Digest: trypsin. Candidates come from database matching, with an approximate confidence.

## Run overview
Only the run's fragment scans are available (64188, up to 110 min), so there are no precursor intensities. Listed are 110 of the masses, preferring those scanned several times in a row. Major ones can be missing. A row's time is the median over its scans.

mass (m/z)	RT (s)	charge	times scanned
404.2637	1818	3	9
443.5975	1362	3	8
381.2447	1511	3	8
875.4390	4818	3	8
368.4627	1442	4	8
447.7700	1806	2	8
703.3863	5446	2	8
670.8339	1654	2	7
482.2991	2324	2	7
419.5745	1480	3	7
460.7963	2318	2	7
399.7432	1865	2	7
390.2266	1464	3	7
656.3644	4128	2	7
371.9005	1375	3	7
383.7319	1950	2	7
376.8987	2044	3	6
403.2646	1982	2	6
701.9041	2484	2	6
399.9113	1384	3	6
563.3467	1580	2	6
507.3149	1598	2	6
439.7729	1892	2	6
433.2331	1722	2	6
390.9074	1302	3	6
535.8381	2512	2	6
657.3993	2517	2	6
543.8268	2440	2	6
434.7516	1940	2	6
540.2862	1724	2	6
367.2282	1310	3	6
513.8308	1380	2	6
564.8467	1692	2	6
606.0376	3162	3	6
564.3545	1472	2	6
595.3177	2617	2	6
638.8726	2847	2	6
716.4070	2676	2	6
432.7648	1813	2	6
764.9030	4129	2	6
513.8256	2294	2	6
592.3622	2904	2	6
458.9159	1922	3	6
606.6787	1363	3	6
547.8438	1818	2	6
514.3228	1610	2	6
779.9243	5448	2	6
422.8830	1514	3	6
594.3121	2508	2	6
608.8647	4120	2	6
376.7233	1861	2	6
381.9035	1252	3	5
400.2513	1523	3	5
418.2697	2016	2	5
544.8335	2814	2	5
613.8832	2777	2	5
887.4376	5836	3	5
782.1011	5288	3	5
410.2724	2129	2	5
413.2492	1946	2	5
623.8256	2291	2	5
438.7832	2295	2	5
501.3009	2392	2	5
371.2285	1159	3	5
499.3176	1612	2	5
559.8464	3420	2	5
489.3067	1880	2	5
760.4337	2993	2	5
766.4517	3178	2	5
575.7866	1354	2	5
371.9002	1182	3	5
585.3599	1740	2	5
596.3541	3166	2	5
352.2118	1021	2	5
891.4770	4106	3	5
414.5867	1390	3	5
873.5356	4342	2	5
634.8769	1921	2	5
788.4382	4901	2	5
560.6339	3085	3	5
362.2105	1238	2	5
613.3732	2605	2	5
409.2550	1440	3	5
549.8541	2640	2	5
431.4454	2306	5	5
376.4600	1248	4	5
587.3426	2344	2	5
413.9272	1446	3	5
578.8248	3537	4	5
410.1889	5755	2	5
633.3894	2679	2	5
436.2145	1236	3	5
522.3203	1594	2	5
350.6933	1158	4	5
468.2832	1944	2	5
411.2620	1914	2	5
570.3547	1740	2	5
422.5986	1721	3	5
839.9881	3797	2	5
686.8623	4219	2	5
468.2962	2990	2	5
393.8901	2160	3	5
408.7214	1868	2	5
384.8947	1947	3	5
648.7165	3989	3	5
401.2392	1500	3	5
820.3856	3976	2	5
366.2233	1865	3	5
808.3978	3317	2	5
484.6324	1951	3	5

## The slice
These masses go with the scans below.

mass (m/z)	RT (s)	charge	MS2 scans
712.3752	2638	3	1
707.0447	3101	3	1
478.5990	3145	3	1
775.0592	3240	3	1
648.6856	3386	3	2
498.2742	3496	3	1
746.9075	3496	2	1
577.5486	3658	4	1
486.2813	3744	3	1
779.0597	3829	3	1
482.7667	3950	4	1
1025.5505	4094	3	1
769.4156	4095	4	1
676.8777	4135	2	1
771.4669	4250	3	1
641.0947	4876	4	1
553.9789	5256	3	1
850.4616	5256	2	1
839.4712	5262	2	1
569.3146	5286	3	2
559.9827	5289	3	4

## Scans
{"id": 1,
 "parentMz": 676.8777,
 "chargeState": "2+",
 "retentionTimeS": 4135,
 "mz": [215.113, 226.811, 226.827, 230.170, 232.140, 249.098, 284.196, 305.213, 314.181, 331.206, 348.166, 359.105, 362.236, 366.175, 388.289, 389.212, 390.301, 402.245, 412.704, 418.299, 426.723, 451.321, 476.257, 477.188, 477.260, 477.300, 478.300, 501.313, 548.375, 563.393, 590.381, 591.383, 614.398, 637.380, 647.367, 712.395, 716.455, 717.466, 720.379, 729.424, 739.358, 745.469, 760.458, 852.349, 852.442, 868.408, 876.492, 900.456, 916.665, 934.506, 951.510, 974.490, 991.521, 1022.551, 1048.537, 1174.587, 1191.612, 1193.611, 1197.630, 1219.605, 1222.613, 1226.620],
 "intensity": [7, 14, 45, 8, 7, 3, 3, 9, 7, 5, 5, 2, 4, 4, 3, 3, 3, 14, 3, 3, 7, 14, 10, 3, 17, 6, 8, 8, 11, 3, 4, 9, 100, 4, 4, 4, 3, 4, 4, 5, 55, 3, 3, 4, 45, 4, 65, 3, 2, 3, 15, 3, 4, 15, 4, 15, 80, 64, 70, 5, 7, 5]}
Candidates:
#1 [TMTpro]-GDFDLVAVGR (firm)
Peak identities: 215.113 [y2-NH3], 232.140 [y2], 284.196 [int(LVA)], 305.213 [intact tag], 314.181 [y3-NH3], 331.206 [y3], 362.236 [b1], 402.245 [y4], 477.260 [b2], 501.313 [y5], 614.398 [y6], 712.395 [y7-NH3], 729.424 [y7], 739.358 [b4], 852.442 [b5], 876.492 [y8], 951.510 [b6], 974.490 [y9-NH3], 991.521 [y9], 1022.551 [b7]

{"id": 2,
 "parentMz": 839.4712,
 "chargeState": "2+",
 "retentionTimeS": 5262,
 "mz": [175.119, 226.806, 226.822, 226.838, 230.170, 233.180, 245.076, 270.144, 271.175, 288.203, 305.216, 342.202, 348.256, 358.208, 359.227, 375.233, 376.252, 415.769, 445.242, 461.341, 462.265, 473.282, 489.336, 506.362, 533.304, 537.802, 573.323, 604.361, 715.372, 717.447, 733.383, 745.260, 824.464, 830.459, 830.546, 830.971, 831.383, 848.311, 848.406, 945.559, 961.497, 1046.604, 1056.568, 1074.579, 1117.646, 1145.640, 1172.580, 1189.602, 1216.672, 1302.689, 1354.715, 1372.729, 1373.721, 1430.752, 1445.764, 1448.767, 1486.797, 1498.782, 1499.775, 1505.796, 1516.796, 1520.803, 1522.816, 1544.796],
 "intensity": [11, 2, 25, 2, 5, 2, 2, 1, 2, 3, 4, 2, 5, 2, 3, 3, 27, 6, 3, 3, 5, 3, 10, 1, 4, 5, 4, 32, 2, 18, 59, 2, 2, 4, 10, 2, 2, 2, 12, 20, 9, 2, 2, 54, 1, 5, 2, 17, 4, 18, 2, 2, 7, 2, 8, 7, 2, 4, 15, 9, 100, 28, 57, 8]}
Candidates:
#1 [TMTpro]-AIDLIDEAASSIR (firm)
Peak identities: 175.119 [y1], 245.076 [int(DE)], 271.175 [y2-NH3], 288.203 [y2], 305.216 [intact tag], 342.202 [int(IDL)], 348.256 [a1], 358.208 [y3-NH3], 375.233 [y3], 376.252 [b1], 445.242 [y4-NH3], 461.341 [a2], 462.265 [y4], 489.336 [b2], 533.304 [y5], 604.361 [b3], 715.372 [y7-H2O], 717.447 [b4], 733.383 [y7], 830.459 [parent-H2O^2+], 831.383 [y8-NH3], 848.406 [y8], 945.559 [b6], 961.497 [y9], 1056.568 [y10-H2O], 1117.646 [a8], 1145.640 [b8], 1172.580 [y11-NH3], 1189.602 [y11], 1216.672 [b9], 1302.689 [y12], 1372.729 [b11-H2O]

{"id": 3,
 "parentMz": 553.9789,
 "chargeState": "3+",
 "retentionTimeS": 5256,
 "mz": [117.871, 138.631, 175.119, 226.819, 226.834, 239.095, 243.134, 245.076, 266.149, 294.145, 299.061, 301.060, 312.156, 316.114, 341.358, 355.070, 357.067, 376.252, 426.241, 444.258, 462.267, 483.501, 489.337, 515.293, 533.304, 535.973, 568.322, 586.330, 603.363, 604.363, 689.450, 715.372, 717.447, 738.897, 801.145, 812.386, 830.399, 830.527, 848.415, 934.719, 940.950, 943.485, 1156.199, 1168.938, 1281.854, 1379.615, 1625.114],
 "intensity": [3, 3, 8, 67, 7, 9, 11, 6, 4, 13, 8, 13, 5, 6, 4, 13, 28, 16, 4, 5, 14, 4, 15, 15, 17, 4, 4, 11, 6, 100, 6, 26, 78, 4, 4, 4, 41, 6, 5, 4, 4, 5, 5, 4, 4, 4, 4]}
Candidates: no reliable match

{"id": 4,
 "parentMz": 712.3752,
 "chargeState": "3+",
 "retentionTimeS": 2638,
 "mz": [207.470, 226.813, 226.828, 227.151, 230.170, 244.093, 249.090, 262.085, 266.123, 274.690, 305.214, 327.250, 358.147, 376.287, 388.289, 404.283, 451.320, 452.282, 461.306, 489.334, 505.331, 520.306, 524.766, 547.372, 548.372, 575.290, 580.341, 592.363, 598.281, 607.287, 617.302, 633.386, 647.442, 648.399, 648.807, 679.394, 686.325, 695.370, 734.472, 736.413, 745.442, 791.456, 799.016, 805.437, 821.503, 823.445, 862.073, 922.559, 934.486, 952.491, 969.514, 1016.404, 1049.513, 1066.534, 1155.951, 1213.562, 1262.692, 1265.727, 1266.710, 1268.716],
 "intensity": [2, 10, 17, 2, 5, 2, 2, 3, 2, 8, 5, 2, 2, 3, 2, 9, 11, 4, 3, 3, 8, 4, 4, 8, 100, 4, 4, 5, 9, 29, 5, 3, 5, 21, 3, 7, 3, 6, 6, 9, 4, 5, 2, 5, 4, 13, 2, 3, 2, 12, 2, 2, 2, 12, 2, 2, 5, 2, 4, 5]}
Candidates:
#1 [TMTpro]-VTSSGSENM[Oxidation]TSSVPK[TMTpro] (firm)
Peak identities: 244.093 [int(EN)], 249.090 [int(M[Oxidation]T)], 262.085 [int(NM[Oxidation])], 274.690 [y2^2+], 305.214 [intact tag], 376.287 [a1], 404.283 [b1], 451.320 [y1], 505.331 [b2], 548.372 [y2], 592.363 [b3], 647.442 [y3], 679.394 [b4], 734.472 [y4], 736.413 [b5], 805.437 [b6-H2O], 821.503 [y5], 823.445 [b6], 922.559 [y6], 934.486 [b7-H2O], 952.491 [b7], 1049.513 [b8-NH3], 1066.534 [b8], 1213.562 [b9]

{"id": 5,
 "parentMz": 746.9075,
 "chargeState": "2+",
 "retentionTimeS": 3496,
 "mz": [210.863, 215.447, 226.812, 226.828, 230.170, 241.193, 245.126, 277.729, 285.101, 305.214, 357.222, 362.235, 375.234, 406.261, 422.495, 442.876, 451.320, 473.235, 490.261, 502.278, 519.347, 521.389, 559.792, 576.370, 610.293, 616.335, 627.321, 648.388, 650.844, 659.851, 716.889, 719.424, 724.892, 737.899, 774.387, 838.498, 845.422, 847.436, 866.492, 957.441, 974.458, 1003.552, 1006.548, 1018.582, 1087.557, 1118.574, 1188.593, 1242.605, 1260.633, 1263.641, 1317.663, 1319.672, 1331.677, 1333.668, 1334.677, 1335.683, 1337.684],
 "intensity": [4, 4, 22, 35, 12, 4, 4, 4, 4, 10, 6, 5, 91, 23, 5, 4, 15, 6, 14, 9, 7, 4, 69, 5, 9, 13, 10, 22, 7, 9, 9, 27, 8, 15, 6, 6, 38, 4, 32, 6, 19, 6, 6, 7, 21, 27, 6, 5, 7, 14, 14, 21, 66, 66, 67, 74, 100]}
Candidates:
#1 [TMTpro]-TIEAFHDLSR (firm)
Peak identities: 245.126 [y2-NH3], 305.214 [intact tag], 357.222 [y3-H2O], 375.234 [y3], 406.261 [b1], 473.235 [y4-NH3], 490.261 [y4], 502.278 [b6^2+], 519.347 [b2], 559.792 [b7^2+], 610.293 [y5-NH3], 616.335 [b8^2+], 627.321 [y5], 648.388 [b3], 650.844 [b9-H2O^2+], 659.851 [b9^2+], 719.424 [b4], 737.899 [parent-H2O^2+], 774.387 [y6], 838.498 [a5], 845.422 [y7], 866.492 [b5], 957.441 [y8-NH3], 1003.552 [b6], 1087.557 [y9], 1118.574 [b7]

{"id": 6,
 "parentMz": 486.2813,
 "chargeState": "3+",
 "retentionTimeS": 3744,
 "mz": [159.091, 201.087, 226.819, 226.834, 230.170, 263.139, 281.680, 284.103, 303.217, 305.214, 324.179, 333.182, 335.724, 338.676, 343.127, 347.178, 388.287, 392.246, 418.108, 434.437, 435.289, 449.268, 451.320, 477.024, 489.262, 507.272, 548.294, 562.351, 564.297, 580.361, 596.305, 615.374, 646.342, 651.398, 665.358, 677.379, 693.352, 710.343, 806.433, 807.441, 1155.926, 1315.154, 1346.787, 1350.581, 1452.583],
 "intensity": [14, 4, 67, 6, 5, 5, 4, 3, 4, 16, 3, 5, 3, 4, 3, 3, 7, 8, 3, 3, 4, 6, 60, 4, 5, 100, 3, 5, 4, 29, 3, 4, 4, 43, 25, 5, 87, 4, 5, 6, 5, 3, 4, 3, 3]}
Candidates:
#1 [TMTpro]-SDWIAEK[TMTpro] (firm)
Peak identities: 159.091 [W immonium], 201.087 [int(AE)], 281.680 [y2-H2O^2+], 305.214 [intact tag], 392.246 [b1], 451.320 [y1], 489.262 [b2-H2O], 507.272 [b2], 562.351 [y2-H2O], 580.361 [y2], 651.398 [y3], 665.358 [a3], 693.352 [b3], 806.433 [b4]

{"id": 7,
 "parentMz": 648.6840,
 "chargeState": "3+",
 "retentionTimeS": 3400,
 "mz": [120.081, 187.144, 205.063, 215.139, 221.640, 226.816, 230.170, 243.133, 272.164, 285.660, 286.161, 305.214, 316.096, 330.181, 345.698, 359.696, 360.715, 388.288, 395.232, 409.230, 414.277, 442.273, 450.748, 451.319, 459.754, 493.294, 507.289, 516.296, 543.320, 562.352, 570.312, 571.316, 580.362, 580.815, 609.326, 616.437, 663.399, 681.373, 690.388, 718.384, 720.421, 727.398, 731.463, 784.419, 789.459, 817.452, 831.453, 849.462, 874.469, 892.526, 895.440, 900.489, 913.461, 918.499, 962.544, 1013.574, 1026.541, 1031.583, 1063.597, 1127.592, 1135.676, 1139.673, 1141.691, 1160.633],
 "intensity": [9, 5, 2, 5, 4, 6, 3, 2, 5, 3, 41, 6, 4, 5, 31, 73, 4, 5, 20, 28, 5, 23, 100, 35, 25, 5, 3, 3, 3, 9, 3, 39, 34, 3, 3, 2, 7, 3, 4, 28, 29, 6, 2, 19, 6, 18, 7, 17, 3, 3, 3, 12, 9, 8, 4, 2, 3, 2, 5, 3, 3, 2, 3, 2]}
Candidates:
#1 [TMTpro]-HEFVTLEGM[Oxidation]EK[TMTpro] (firm)
Peak identities: 120.081 [F immonium], 187.144 [int(TL-CO)], 205.063 [int(GM[Oxidation])], 215.139 [int(TL)], 221.640 [b1^2+], 243.133 [int(LE)], 286.161 [b2^2+], 305.214 [intact tag], 359.696 [b3^2+], 409.230 [b4^2+], 414.277 [a1], 442.273 [b1], 450.748 [b5-H2O^2+], 451.319 [y1], 459.754 [b5^2+], 507.289 [b6-H2O^2+], 516.296 [b6^2+], 543.320 [a2], 562.352 [y2-H2O], 571.316 [b2], 580.362 [y2], 580.815 [b7^2+], 609.326 [b8^2+], 663.399 [y3-CH4SO], 690.388 [a3], 718.384 [b3], 720.421 [y4-CH4SO], 727.398 [y3], 784.419 [y4], 789.459 [a4], 817.452 [b4], 849.462 [y5-CH4SO], 900.489 [b5-H2O], 913.461 [y5], 918.499 [b5], 962.544 [y6-CH4SO], 1013.574 [b6-H2O], 1026.541 [y6], 1031.583 [b6], 1063.597 [y7-CH4SO], 1127.592 [y7], 1160.633 [b7]

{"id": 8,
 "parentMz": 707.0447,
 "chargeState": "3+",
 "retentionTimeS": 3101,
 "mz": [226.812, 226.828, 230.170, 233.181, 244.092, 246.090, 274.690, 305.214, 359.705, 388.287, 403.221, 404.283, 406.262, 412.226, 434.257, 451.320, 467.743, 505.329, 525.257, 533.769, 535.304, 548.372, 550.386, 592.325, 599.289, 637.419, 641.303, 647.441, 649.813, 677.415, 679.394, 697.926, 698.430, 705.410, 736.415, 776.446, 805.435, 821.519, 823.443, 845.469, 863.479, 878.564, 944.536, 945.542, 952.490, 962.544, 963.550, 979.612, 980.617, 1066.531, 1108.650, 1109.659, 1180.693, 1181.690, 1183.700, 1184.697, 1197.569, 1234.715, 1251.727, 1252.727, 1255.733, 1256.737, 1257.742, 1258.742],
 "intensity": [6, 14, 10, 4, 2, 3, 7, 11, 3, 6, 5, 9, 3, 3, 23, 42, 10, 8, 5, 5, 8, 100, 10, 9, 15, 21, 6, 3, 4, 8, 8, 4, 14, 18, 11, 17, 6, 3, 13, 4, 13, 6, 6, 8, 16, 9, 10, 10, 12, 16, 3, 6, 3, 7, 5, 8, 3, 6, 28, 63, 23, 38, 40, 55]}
Against scan 4, this peptide measures about 15.99 Da lighter. The peaks in common include that scan's b5, b6, b7, b8, y1, y2, y2^2+ and y3. Shifted by that mass: that scan's b9 to 1197.569.
Candidates:
#1 [TMTpro]-VTSSGSENMTSSVPK[TMTpro] (firm)
Peak identities: 274.690 [y2^2+], 305.214 [intact tag], 404.283 [b1], 451.320 [y1], 505.329 [b2], 548.372 [y2], 647.441 [y3], 679.394 [b4], 736.415 [b5], 805.435 [b6-H2O], 823.443 [b6], 952.490 [b7], 1066.531 [b8], 1197.569 [b9]
Probable co-eluting peptide: [TMTpro]-ETGIASVK[TMTpro]/2 at m/z 706.93, with 535.304 [b2], 550.386 [y2], 592.325 [b3], 637.419 [y3], 705.410 [b4], 776.446 [b5], 863.479 [b6], 878.564 [y6], 962.544 [b7], 979.612 [y7]

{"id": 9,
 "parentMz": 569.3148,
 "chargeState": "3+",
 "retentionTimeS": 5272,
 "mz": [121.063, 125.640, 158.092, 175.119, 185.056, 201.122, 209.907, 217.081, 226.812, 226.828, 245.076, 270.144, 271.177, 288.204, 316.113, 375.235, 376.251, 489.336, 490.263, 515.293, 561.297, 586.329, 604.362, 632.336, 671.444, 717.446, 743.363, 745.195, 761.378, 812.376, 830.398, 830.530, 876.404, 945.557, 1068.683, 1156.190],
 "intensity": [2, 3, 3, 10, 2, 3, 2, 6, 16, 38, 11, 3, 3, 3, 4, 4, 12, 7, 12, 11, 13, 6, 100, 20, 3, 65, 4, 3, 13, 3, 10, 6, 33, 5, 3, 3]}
Against scan 2, the neutral mass is about 27.99 Da heavier. Shared peaks include that scan's b1, b2, b3, b4, b6, y1, y2 and y3. Moved by the same mass: that scan's y4 to 490.263, y5 to 561.297, y7 to 761.378, y8 to 876.404.
Candidates:
#1 [TMTpro]-AIDLIDEAAS[Formyl]SIR (good)
Peak identities: 158.092 [y1-NH3], 175.119 [y1], 201.122 [int(SI)], 217.081 [int(DE-CO)], 245.076 [int(DE)], 271.177 [y2-NH3], 288.204 [y2], 316.113 [int(DEA)], 375.235 [y3], 376.251 [b1], 489.336 [b2], 490.263 [y4], 561.297 [y5], 604.362 [b3], 632.336 [y6], 717.446 [b4], 743.363 [y7-H2O], 761.378 [y7], 830.530 [b5], 876.404 [y8], 945.557 [b6]

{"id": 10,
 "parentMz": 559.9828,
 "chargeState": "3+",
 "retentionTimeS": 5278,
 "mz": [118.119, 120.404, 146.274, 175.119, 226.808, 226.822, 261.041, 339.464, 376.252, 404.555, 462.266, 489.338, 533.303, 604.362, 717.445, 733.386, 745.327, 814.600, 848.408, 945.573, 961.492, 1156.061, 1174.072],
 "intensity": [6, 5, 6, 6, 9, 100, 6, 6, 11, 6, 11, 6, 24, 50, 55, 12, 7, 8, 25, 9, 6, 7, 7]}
The same neutral mass as scan 2, in a different charge state and at about the same time. The peaks in common include scan 2's b3, b4, y1, y4, y5, y7, y8 and y9.
Candidates:
#1 [TMTpro]-AIDLIDEAASSIR (firm)
Peak identities: 175.119 [y1], 376.252 [b1], 462.266 [y4], 489.338 [b2], 533.303 [y5], 604.362 [b3], 717.445 [b4], 733.386 [y7], 848.408 [y8], 961.492 [y9]

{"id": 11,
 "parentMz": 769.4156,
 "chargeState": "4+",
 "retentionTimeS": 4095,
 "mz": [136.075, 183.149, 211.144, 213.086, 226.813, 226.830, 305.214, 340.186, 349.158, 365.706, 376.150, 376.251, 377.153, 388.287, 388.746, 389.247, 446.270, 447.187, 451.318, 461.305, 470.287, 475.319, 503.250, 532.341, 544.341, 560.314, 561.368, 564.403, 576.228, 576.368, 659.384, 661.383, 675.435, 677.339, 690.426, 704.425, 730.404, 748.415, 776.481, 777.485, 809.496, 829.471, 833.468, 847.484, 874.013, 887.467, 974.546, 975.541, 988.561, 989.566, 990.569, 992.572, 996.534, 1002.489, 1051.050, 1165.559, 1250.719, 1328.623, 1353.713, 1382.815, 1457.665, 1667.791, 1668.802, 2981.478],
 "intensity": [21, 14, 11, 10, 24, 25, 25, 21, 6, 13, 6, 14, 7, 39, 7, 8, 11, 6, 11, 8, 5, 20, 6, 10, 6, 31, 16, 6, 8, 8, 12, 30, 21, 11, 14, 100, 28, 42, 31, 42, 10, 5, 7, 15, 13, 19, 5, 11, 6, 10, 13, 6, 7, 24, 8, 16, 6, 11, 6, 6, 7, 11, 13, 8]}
Candidates:
#1 [TMTpro]-AVGESVQK[TMTpro]PLEYYDNNVNGTLR (firm)
Peak identities: 136.075 [Y immonium], 183.149 [int(PL-CO)], 211.144 [int(PL)], 305.214 [intact tag], 340.186 [int(PLE)], 376.251 [b1], 389.247 [y3], 446.270 [y4], 475.319 [b2], 503.250 [int(PLEY)], 532.341 [b3], 560.314 [y5], 561.368 [int(QK[TMTpro])], 659.384 [y6], 661.383 [b4], 704.425 [b8^2+], 730.404 [b5-H2O], 748.415 [b5], 809.496 [b10^2+], 829.471 [b6-H2O], 847.484 [b6], 874.013 [b11^2+], 887.467 [y8], 975.541 [b7], 1002.489 [y9], 1165.559 [y10], 1328.623 [y11], 1457.665 [y12], 1667.791 [y14], 1668.802 [y14 iso1]

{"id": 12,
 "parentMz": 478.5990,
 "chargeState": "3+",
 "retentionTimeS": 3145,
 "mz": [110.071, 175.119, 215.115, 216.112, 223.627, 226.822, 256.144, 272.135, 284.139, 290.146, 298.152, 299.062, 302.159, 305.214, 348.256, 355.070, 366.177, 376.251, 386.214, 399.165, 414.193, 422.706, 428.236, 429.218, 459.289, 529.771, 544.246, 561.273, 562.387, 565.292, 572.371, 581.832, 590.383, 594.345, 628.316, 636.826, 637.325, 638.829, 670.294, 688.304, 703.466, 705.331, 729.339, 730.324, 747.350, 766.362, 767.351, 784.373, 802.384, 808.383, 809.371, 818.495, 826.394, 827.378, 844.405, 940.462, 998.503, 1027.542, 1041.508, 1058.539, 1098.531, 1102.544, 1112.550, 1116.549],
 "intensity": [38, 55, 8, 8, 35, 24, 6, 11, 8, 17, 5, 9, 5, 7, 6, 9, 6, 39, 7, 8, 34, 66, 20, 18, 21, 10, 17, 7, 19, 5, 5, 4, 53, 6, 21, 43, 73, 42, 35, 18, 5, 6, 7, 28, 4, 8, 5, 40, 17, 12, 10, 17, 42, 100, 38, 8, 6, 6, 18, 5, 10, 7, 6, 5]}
Candidates:
#1 [TMTpro]-ATIPWDRDR (firm)
Peak identities: 175.119 [y1], 215.115 [y3-NH3^2+], 223.627 [y3^2+], 256.144 [int(PW-CO)], 272.135 [y2-H2O], 284.139 [int(PW)], 290.146 [y2], 305.214 [intact tag], 348.256 [a1], 376.251 [b1], 399.165 [int(PWD)], 414.193 [y6-NH3^2+], 422.706 [y6^2+], 428.236 [y3-H2O], 429.218 [y3-NH3], 459.289 [b2-H2O], 529.771 [y8^2+], 544.246 [y4-NH3], 561.273 [y4], 562.387 [a3], 572.371 [b3-H2O], 590.383 [b3], 670.294 [int(PWDRD)], 729.339 [y5-H2O], 730.324 [y5-NH3], 747.350 [y5], 826.394 [y6-H2O], 827.378 [y6-NH3], 844.405 [y6], 940.462 [y7-NH3], 1041.508 [y8-NH3], 1058.539 [y8]

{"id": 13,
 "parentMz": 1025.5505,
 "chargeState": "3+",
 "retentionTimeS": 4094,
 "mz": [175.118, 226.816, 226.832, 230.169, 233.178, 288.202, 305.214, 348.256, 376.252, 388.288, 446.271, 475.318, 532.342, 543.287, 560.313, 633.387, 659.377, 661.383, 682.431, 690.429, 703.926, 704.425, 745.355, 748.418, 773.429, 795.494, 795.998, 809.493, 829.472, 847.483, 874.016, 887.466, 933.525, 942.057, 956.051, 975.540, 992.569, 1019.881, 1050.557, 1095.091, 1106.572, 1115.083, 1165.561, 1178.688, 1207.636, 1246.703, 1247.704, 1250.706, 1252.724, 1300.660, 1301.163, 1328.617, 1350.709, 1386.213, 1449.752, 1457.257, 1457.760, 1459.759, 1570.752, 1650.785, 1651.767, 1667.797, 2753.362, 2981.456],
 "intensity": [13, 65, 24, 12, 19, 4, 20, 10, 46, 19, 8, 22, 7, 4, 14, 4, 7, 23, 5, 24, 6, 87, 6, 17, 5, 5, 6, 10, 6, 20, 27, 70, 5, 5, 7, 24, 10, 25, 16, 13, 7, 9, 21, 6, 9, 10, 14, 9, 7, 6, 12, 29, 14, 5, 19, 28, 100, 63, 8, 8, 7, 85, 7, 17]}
The same neutral mass as scan 11, at another charge and at about the same time. The peaks in common include that scan's b11^2+, y4, y5, y6, y8, y10, y11 and y14.
Candidates:
#1 [TMTpro]-AVGESVQK[TMTpro]PLEYYDNNVNGTLR (firm)
Peak identities: 175.118 [y1], 288.202 [y2], 305.214 [intact tag], 348.256 [a1], 376.252 [b1], 446.271 [y4], 475.318 [b2], 532.342 [b3], 543.287 [y5-NH3], 560.313 [y5], 633.387 [a4], 659.377 [y6], 661.383 [b4], 704.425 [b8^2+], 748.418 [b5], 773.429 [y7], 809.493 [b10^2+], 829.472 [b6-H2O], 847.483 [b6], 874.016 [b11^2+], 887.466 [y8], 975.540 [b7], 1019.881 [parent-NH3^3+], 1050.557 [y15^2+], 1165.561 [y10], 1207.636 [y18^2+], 1300.660 [y20^2+], 1301.163 [y20^2+ iso1], 1328.617 [y11], 1570.752 [y13], 1650.785 [y14-NH3], 1667.797 [y14]

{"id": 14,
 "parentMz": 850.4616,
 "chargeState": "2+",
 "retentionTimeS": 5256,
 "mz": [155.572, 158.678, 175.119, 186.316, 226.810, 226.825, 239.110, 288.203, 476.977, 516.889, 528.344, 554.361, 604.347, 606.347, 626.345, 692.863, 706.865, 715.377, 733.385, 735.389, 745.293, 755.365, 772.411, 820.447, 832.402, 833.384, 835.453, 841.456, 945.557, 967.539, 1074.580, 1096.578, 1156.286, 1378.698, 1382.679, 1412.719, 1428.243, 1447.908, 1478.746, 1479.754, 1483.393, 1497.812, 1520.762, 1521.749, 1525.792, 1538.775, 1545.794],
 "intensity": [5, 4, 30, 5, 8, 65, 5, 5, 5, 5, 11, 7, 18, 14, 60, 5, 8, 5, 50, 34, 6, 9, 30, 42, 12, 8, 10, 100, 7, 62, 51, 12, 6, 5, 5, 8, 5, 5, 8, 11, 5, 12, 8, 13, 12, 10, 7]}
Candidates:
#1 [TMTpro]-AIDLIDEAASSIR + a sodium ion in place of a proton (+21.982 Da) (site open) (tentative)
Peak identities: 175.119 [y1], 288.203 [y2], 604.347 [y6], 626.345 [b3], 715.377 [y7-H2O], 733.385 [y7], 841.456 [parent-H2O^2+], 967.539 [b6], 1074.580 [y10], 1096.578 [b7], 1412.719 [b11], 1497.812 [a12], 1525.792 [b12]

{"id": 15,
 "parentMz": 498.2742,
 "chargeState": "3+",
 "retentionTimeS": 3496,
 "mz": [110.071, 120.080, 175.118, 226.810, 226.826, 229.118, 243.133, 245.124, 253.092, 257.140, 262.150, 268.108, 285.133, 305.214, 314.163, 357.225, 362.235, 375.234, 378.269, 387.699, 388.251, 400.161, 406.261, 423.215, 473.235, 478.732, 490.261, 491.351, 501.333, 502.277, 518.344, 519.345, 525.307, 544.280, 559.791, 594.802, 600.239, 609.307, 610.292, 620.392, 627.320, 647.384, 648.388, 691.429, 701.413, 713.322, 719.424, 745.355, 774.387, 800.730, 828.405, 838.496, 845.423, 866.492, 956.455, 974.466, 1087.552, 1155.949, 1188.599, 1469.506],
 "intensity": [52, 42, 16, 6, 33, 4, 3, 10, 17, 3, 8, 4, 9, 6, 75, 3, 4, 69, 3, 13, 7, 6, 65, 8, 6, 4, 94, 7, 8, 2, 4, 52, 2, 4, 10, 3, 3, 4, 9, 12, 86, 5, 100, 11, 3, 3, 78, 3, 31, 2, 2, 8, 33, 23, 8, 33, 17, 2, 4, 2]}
Same neutral mass as scan 5, in a different charge state and at about the same time. Shared peaks include that scan's b6^2+, b7^2+, y3, y4, y5, y6, y7 and y9.
Candidates:
#1 [TMTpro]-TIEAFHDLSR (firm)
Peak identities: 110.071 [H immonium], 120.080 [F immonium], 175.118 [y1], 229.118 [int(DL)], 243.133 [int(IE)], 245.124 [y2-NH3], 253.092 [int(HD)], 257.140 [int(FH-CO)], 262.150 [y2], 285.133 [int(FH)], 305.214 [intact tag], 314.163 [y5^2+], 357.225 [y3-H2O], 375.234 [y3], 378.269 [a1], 387.699 [y6^2+], 400.161 [int(FHD)], 406.261 [b1], 423.215 [y7^2+], 473.235 [y4-NH3], 478.732 [y8-H2O^2+], 490.261 [y4], 491.351 [a2], 501.333 [b2-H2O], 502.277 [b6^2+], 519.345 [b2], 544.280 [y9^2+], 559.791 [b7^2+], 609.307 [y5-H2O], 610.292 [y5-NH3], 620.392 [a3], 627.320 [y5], 648.388 [b3], 691.429 [a4], 701.413 [b4-H2O], 719.424 [b4], 774.387 [y6], 828.405 [y7-NH3], 838.496 [a5], 845.423 [y7], 866.492 [b5], 956.455 [y8-H2O], 974.466 [y8], 1087.552 [y9]

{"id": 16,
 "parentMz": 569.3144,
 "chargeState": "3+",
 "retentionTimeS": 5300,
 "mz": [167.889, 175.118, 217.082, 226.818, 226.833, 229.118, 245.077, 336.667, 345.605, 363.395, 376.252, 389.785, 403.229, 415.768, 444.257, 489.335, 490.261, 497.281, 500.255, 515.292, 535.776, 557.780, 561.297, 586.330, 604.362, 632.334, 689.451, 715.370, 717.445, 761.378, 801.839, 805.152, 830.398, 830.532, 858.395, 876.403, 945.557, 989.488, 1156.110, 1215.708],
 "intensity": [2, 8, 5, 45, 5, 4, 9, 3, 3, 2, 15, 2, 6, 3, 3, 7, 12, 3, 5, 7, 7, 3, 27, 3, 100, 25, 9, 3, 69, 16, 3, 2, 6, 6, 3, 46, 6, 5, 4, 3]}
Same precursor as scan 9 and at about the same time. A modification may sit on another residue here, which would move the fragments between the two sites. The peaks in common include that scan's b5, b6, y1, y4, y5, y6, y7 and y8.
Candidates:
#1 [TMTpro]-AIDLIDEAASS[Formyl]IR (good)
Peak identities: 175.118 [y1], 217.082 [int(DE-CO)], 229.118 [int(ID)], 245.077 [int(DE)], 376.252 [b1], 403.229 [y3], 489.335 [b2], 490.261 [y4], 561.297 [y5], 604.362 [b3], 632.334 [y6], 689.451 [a4], 717.445 [b4], 761.378 [y7], 830.532 [b5], 858.395 [y8-H2O], 876.403 [y8], 945.557 [b6], 989.488 [y9]

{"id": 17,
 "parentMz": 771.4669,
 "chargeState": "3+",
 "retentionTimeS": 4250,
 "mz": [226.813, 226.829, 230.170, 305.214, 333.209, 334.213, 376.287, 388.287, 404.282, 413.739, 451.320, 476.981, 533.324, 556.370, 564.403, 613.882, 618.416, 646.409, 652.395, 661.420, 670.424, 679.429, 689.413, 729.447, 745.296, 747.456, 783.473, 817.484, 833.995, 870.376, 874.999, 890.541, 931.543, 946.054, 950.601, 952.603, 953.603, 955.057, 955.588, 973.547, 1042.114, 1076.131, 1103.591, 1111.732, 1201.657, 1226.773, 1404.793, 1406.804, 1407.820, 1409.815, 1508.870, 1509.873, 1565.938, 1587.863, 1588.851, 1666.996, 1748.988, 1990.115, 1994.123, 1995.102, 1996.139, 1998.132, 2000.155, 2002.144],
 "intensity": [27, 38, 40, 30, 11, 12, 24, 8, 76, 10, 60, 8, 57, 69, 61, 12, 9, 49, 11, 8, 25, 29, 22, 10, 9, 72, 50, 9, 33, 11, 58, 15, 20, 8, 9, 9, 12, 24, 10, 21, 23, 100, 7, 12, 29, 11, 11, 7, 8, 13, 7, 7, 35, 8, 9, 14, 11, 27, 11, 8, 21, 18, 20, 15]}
Candidates:
#1 [TMTpro]-VEITPEIDK[TMTpro]DIK[TMTpro] (firm)
Peak identities: 305.214 [intact tag], 376.287 [a1], 404.282 [b1], 451.320 [y1], 533.324 [b2], 556.370 [y4^2+], 564.403 [y2], 613.882 [y5^2+], 618.416 [a3], 646.409 [b3], 661.420 [y3-H2O], 670.424 [y6^2+], 679.429 [y3], 729.447 [b4-H2O], 747.456 [b4], 783.473 [y8^2+], 817.484 [b9^2+], 833.995 [y9^2+], 874.999 [b10^2+], 890.541 [y10^2+], 931.543 [b11^2+], 946.054 [y11-H2O^2+], 955.057 [y11^2+], 973.547 [b6], 1111.732 [y4], 1201.657 [b8], 1565.938 [y8], 1666.996 [y9], 1748.988 [b10]

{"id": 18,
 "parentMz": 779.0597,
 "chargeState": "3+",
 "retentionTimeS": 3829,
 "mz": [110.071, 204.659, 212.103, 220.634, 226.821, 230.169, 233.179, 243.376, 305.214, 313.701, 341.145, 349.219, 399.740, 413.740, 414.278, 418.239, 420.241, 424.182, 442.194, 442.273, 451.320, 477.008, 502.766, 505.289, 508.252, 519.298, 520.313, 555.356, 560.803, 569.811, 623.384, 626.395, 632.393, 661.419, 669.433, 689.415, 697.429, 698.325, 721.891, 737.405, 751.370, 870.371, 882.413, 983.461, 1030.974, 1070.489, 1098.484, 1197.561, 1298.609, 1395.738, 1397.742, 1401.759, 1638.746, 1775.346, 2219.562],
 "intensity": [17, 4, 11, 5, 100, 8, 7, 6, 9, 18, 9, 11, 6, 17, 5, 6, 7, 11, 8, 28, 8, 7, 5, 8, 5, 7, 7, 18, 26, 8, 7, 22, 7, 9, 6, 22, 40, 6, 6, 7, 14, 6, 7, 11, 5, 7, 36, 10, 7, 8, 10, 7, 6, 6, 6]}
Candidates:
#1 [TMTpro]-HIAAPNETVS[Formyl]TMGFEAATR (good)
Peak identities: 110.071 [H immonium], 212.103 [int(PN)], 305.214 [intact tag], 313.701 [b3^2+], 341.145 [int(PNE)], 349.219 [b4^2+], 414.278 [a1], 418.239 [y4], 442.194 [int(PNET)], 442.273 [b1], 555.356 [b2], 560.803 [b8-H2O^2+], 569.811 [b8^2+], 626.395 [b3], 669.433 [a4], 697.429 [b4], 751.370 [y7], 882.413 [y8], 983.461 [y9], 1098.484 [y10], 1197.561 [y11], 1298.609 [y12], 1638.746 [y15]

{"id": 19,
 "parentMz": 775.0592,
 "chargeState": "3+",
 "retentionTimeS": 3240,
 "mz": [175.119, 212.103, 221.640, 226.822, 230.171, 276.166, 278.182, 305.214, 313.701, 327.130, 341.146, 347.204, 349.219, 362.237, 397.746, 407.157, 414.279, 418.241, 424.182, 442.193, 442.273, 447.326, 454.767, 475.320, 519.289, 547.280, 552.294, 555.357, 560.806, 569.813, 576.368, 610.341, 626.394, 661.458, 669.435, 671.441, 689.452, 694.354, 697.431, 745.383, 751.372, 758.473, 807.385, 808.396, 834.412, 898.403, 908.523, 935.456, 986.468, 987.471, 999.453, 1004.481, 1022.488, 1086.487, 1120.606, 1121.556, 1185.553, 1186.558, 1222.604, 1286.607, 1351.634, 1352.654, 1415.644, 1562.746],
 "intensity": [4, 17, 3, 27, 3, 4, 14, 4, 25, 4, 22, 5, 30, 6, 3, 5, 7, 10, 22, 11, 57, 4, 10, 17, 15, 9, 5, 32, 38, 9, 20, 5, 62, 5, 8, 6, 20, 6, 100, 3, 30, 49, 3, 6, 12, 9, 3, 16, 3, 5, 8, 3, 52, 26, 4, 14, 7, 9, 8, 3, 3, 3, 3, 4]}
Against scan 18, the neutral mass is about 12.00 Da lighter. The peaks in common include scan 18's b2, b3, b3^2+, b4, b4^2+, b8^2+, y4 and y7. Moved by the same mass: that scan's y10 to 1086.487, y11 to 1185.553, y12 to 1286.607.
Candidates:
#1 [TMTpro]-HIAAPNETVSTM[Oxidation]GFEAATR (firm)
Peak identities: 175.119 [y1], 212.103 [int(PN)], 221.640 [b1^2+], 276.166 [y2], 278.182 [b2^2+], 305.214 [intact tag], 313.701 [b3^2+], 341.146 [int(PNE)], 347.204 [y3], 349.219 [b4^2+], 397.746 [b5^2+], 414.279 [a1], 418.241 [y4], 442.193 [int(PNET)], 442.273 [b1], 454.767 [b6^2+], 519.289 [b7^2+], 547.280 [y5], 555.357 [b2], 560.806 [b8-H2O^2+], 569.813 [b8^2+], 610.341 [b9-H2O^2+], 626.394 [b3], 669.435 [a4], 694.354 [y6], 697.431 [b4], 751.372 [y7], 834.412 [y8-CH4SO], 898.403 [y8], 908.523 [b6], 935.456 [y9-CH4SO], 999.453 [y9], 1022.488 [y10-CH4SO], 1086.487 [y10], 1120.606 [b8-H2O], 1121.556 [y11-CH4SO], 1185.553 [y11], 1186.558 [y11 iso1], 1222.604 [y12-CH4SO], 1286.607 [y12], 1415.644 [y13], 1562.746 [y15-CH4SO]

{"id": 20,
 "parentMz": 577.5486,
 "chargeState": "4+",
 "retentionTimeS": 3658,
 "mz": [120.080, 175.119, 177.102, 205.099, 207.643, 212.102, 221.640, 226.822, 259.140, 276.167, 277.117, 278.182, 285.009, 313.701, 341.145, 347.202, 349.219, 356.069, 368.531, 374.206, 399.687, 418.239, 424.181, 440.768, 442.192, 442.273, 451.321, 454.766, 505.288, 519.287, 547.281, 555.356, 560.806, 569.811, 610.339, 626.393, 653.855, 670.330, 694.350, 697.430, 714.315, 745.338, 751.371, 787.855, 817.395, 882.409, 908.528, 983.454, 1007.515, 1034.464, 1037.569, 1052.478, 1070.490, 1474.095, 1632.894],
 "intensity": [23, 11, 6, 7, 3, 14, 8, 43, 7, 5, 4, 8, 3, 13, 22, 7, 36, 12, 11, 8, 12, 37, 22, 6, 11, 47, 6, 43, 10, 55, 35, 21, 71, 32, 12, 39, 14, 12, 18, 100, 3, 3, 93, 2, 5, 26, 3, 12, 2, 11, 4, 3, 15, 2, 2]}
Compared with scan 19, the neutral mass is about 15.99 Da lighter. Recurring here: that scan's b8^2+, y1, y2, y3, y4, y5, y6 and y7. Shifted by that mass: that scan's y8 to 882.409, y9 to 983.454, y10 to 1070.490.
Candidates:
#1 [TMTpro]-HIAAPNETVSTMGFEAATR (firm)
Peak identities: 120.080 [F immonium], 175.119 [y1], 177.102 [int(GF-CO)], 205.099 [int(GF)], 212.102 [int(PN)], 221.640 [b1^2+], 259.140 [y2-NH3], 276.167 [y2], 277.117 [int(FE)], 278.182 [b2^2+], 313.701 [b3^2+], 341.145 [int(PNE)], 347.202 [y3], 349.219 [b4^2+], 418.239 [y4], 442.192 [int(PNET)], 442.273 [b1], 454.766 [b6^2+], 519.287 [b7^2+], 547.281 [y5], 555.356 [b2], 560.806 [b8-H2O^2+], 569.811 [b8^2+], 610.339 [b9-H2O^2+], 626.393 [b3], 653.855 [b10-H2O^2+], 694.350 [y6], 697.430 [b4], 751.371 [y7], 882.409 [y8], 908.528 [b6], 983.454 [y9], 1037.569 [b7], 1052.478 [y10-H2O], 1070.490 [y10]

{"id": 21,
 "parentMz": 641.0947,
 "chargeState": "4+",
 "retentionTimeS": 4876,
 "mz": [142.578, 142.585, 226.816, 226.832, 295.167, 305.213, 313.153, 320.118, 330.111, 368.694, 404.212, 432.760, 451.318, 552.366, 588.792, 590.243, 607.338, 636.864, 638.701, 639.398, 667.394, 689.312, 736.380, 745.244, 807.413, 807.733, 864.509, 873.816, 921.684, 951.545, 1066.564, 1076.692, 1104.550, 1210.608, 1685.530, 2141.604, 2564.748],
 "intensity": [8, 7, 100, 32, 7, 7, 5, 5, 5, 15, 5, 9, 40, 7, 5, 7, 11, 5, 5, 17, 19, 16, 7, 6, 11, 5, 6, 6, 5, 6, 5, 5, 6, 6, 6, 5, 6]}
Candidates:
#1 [TMTpro]-SSQEALDSFLLDSPQSTK[TMTpro] (firm)
Peak identities: 305.213 [intact tag], 313.153 [int(SPQ)], 432.760 [y5^2+], 451.318 [y1], 552.366 [y2], 607.338 [b3], 639.398 [y3], 736.380 [b4], 807.413 [b5], 864.509 [y5], 951.545 [y6], 1066.564 [y7], 1104.550 [b8-H2O]

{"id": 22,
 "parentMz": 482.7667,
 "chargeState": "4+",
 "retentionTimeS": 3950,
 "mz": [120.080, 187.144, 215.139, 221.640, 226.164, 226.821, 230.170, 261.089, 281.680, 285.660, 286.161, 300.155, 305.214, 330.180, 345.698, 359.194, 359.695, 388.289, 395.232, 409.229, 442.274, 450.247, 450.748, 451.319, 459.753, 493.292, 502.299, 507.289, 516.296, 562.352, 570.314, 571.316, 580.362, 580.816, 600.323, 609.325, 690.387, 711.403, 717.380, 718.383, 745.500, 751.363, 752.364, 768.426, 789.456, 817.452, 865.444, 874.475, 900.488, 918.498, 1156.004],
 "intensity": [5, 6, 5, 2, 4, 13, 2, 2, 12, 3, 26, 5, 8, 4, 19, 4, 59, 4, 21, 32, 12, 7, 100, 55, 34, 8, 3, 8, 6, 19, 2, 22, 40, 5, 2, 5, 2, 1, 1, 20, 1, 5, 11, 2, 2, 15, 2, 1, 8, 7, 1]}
Compared with scan 7, this peptide measures about 15.99 Da lighter. Recurring here: scan 7's b4^2+, b5, b5^2+, b6^2+, b7^2+, b8^2+, y1 and y2. Shifted by that mass: that scan's y3 to 711.403, y4 to 768.426.
Candidates:
#1 [TMTpro]-HEFVTLEGMEK[TMTpro] (firm)
Peak identities: 120.080 [F immonium], 187.144 [int(TL-CO)], 215.139 [int(TL)], 221.640 [b1^2+], 226.164 [y1^2+], 261.089 [int(ME)], 281.680 [y2-H2O^2+], 286.161 [b2^2+], 300.155 [int(LEG)], 305.214 [intact tag], 359.695 [b3^2+], 409.229 [b4^2+], 442.274 [b1], 450.748 [b5-H2O^2+], 451.319 [y1], 459.753 [b5^2+], 507.289 [b6-H2O^2+], 516.296 [b6^2+], 562.352 [y2-H2O], 571.316 [b2], 580.362 [y2], 580.816 [b7^2+], 600.323 [b8-H2O^2+], 609.325 [b8^2+], 690.387 [a3], 711.403 [y3], 718.383 [b3], 768.426 [y4], 789.456 [a4], 817.452 [b4], 900.488 [b5-H2O], 918.498 [b5]

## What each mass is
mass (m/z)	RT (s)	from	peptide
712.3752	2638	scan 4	[TMTpro]-VTSSGSENM[Oxidation]TSSVPK[TMTpro]
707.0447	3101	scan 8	[TMTpro]-VTSSGSENMTSSVPK[TMTpro]
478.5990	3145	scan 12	[TMTpro]-ATIPWDRDR
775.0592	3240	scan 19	[TMTpro]-HIAAPNETVSTM[Oxidation]GFEAATR
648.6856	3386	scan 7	[TMTpro]-HEFVTLEGM[Oxidation]EK[TMTpro]
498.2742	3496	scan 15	[TMTpro]-TIEAFHDLSR
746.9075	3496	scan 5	[TMTpro]-TIEAFHDLSR
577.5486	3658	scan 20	[TMTpro]-HIAAPNETVSTMGFEAATR
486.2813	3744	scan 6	[TMTpro]-SDWIAEK[TMTpro]
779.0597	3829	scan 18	[TMTpro]-HIAAPNETVS[Formyl]TMGFEAATR
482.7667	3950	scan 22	[TMTpro]-HEFVTLEGMEK[TMTpro]
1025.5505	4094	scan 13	[TMTpro]-AVGESVQK[TMTpro]PLEYYDNNVNGTLR
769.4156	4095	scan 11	[TMTpro]-AVGESVQK[TMTpro]PLEYYDNNVNGTLR
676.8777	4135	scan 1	[TMTpro]-GDFDLVAVGR
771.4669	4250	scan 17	[TMTpro]-VEITPEIDK[TMTpro]DIK[TMTpro]
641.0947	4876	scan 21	[TMTpro]-SSQEALDSFLLDSPQSTK[TMTpro]
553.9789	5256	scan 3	not assigned
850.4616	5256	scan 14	[TMTpro]-AIDLIDEAASSIR + a sodium ion in place of a proton (+21.982 Da) (site open) (only a guess)
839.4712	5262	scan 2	[TMTpro]-AIDLIDEAASSIR
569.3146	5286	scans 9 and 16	[TMTpro]-AIDLIDEAAS[Formyl]SIR
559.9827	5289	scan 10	[TMTpro]-AIDLIDEAASSIR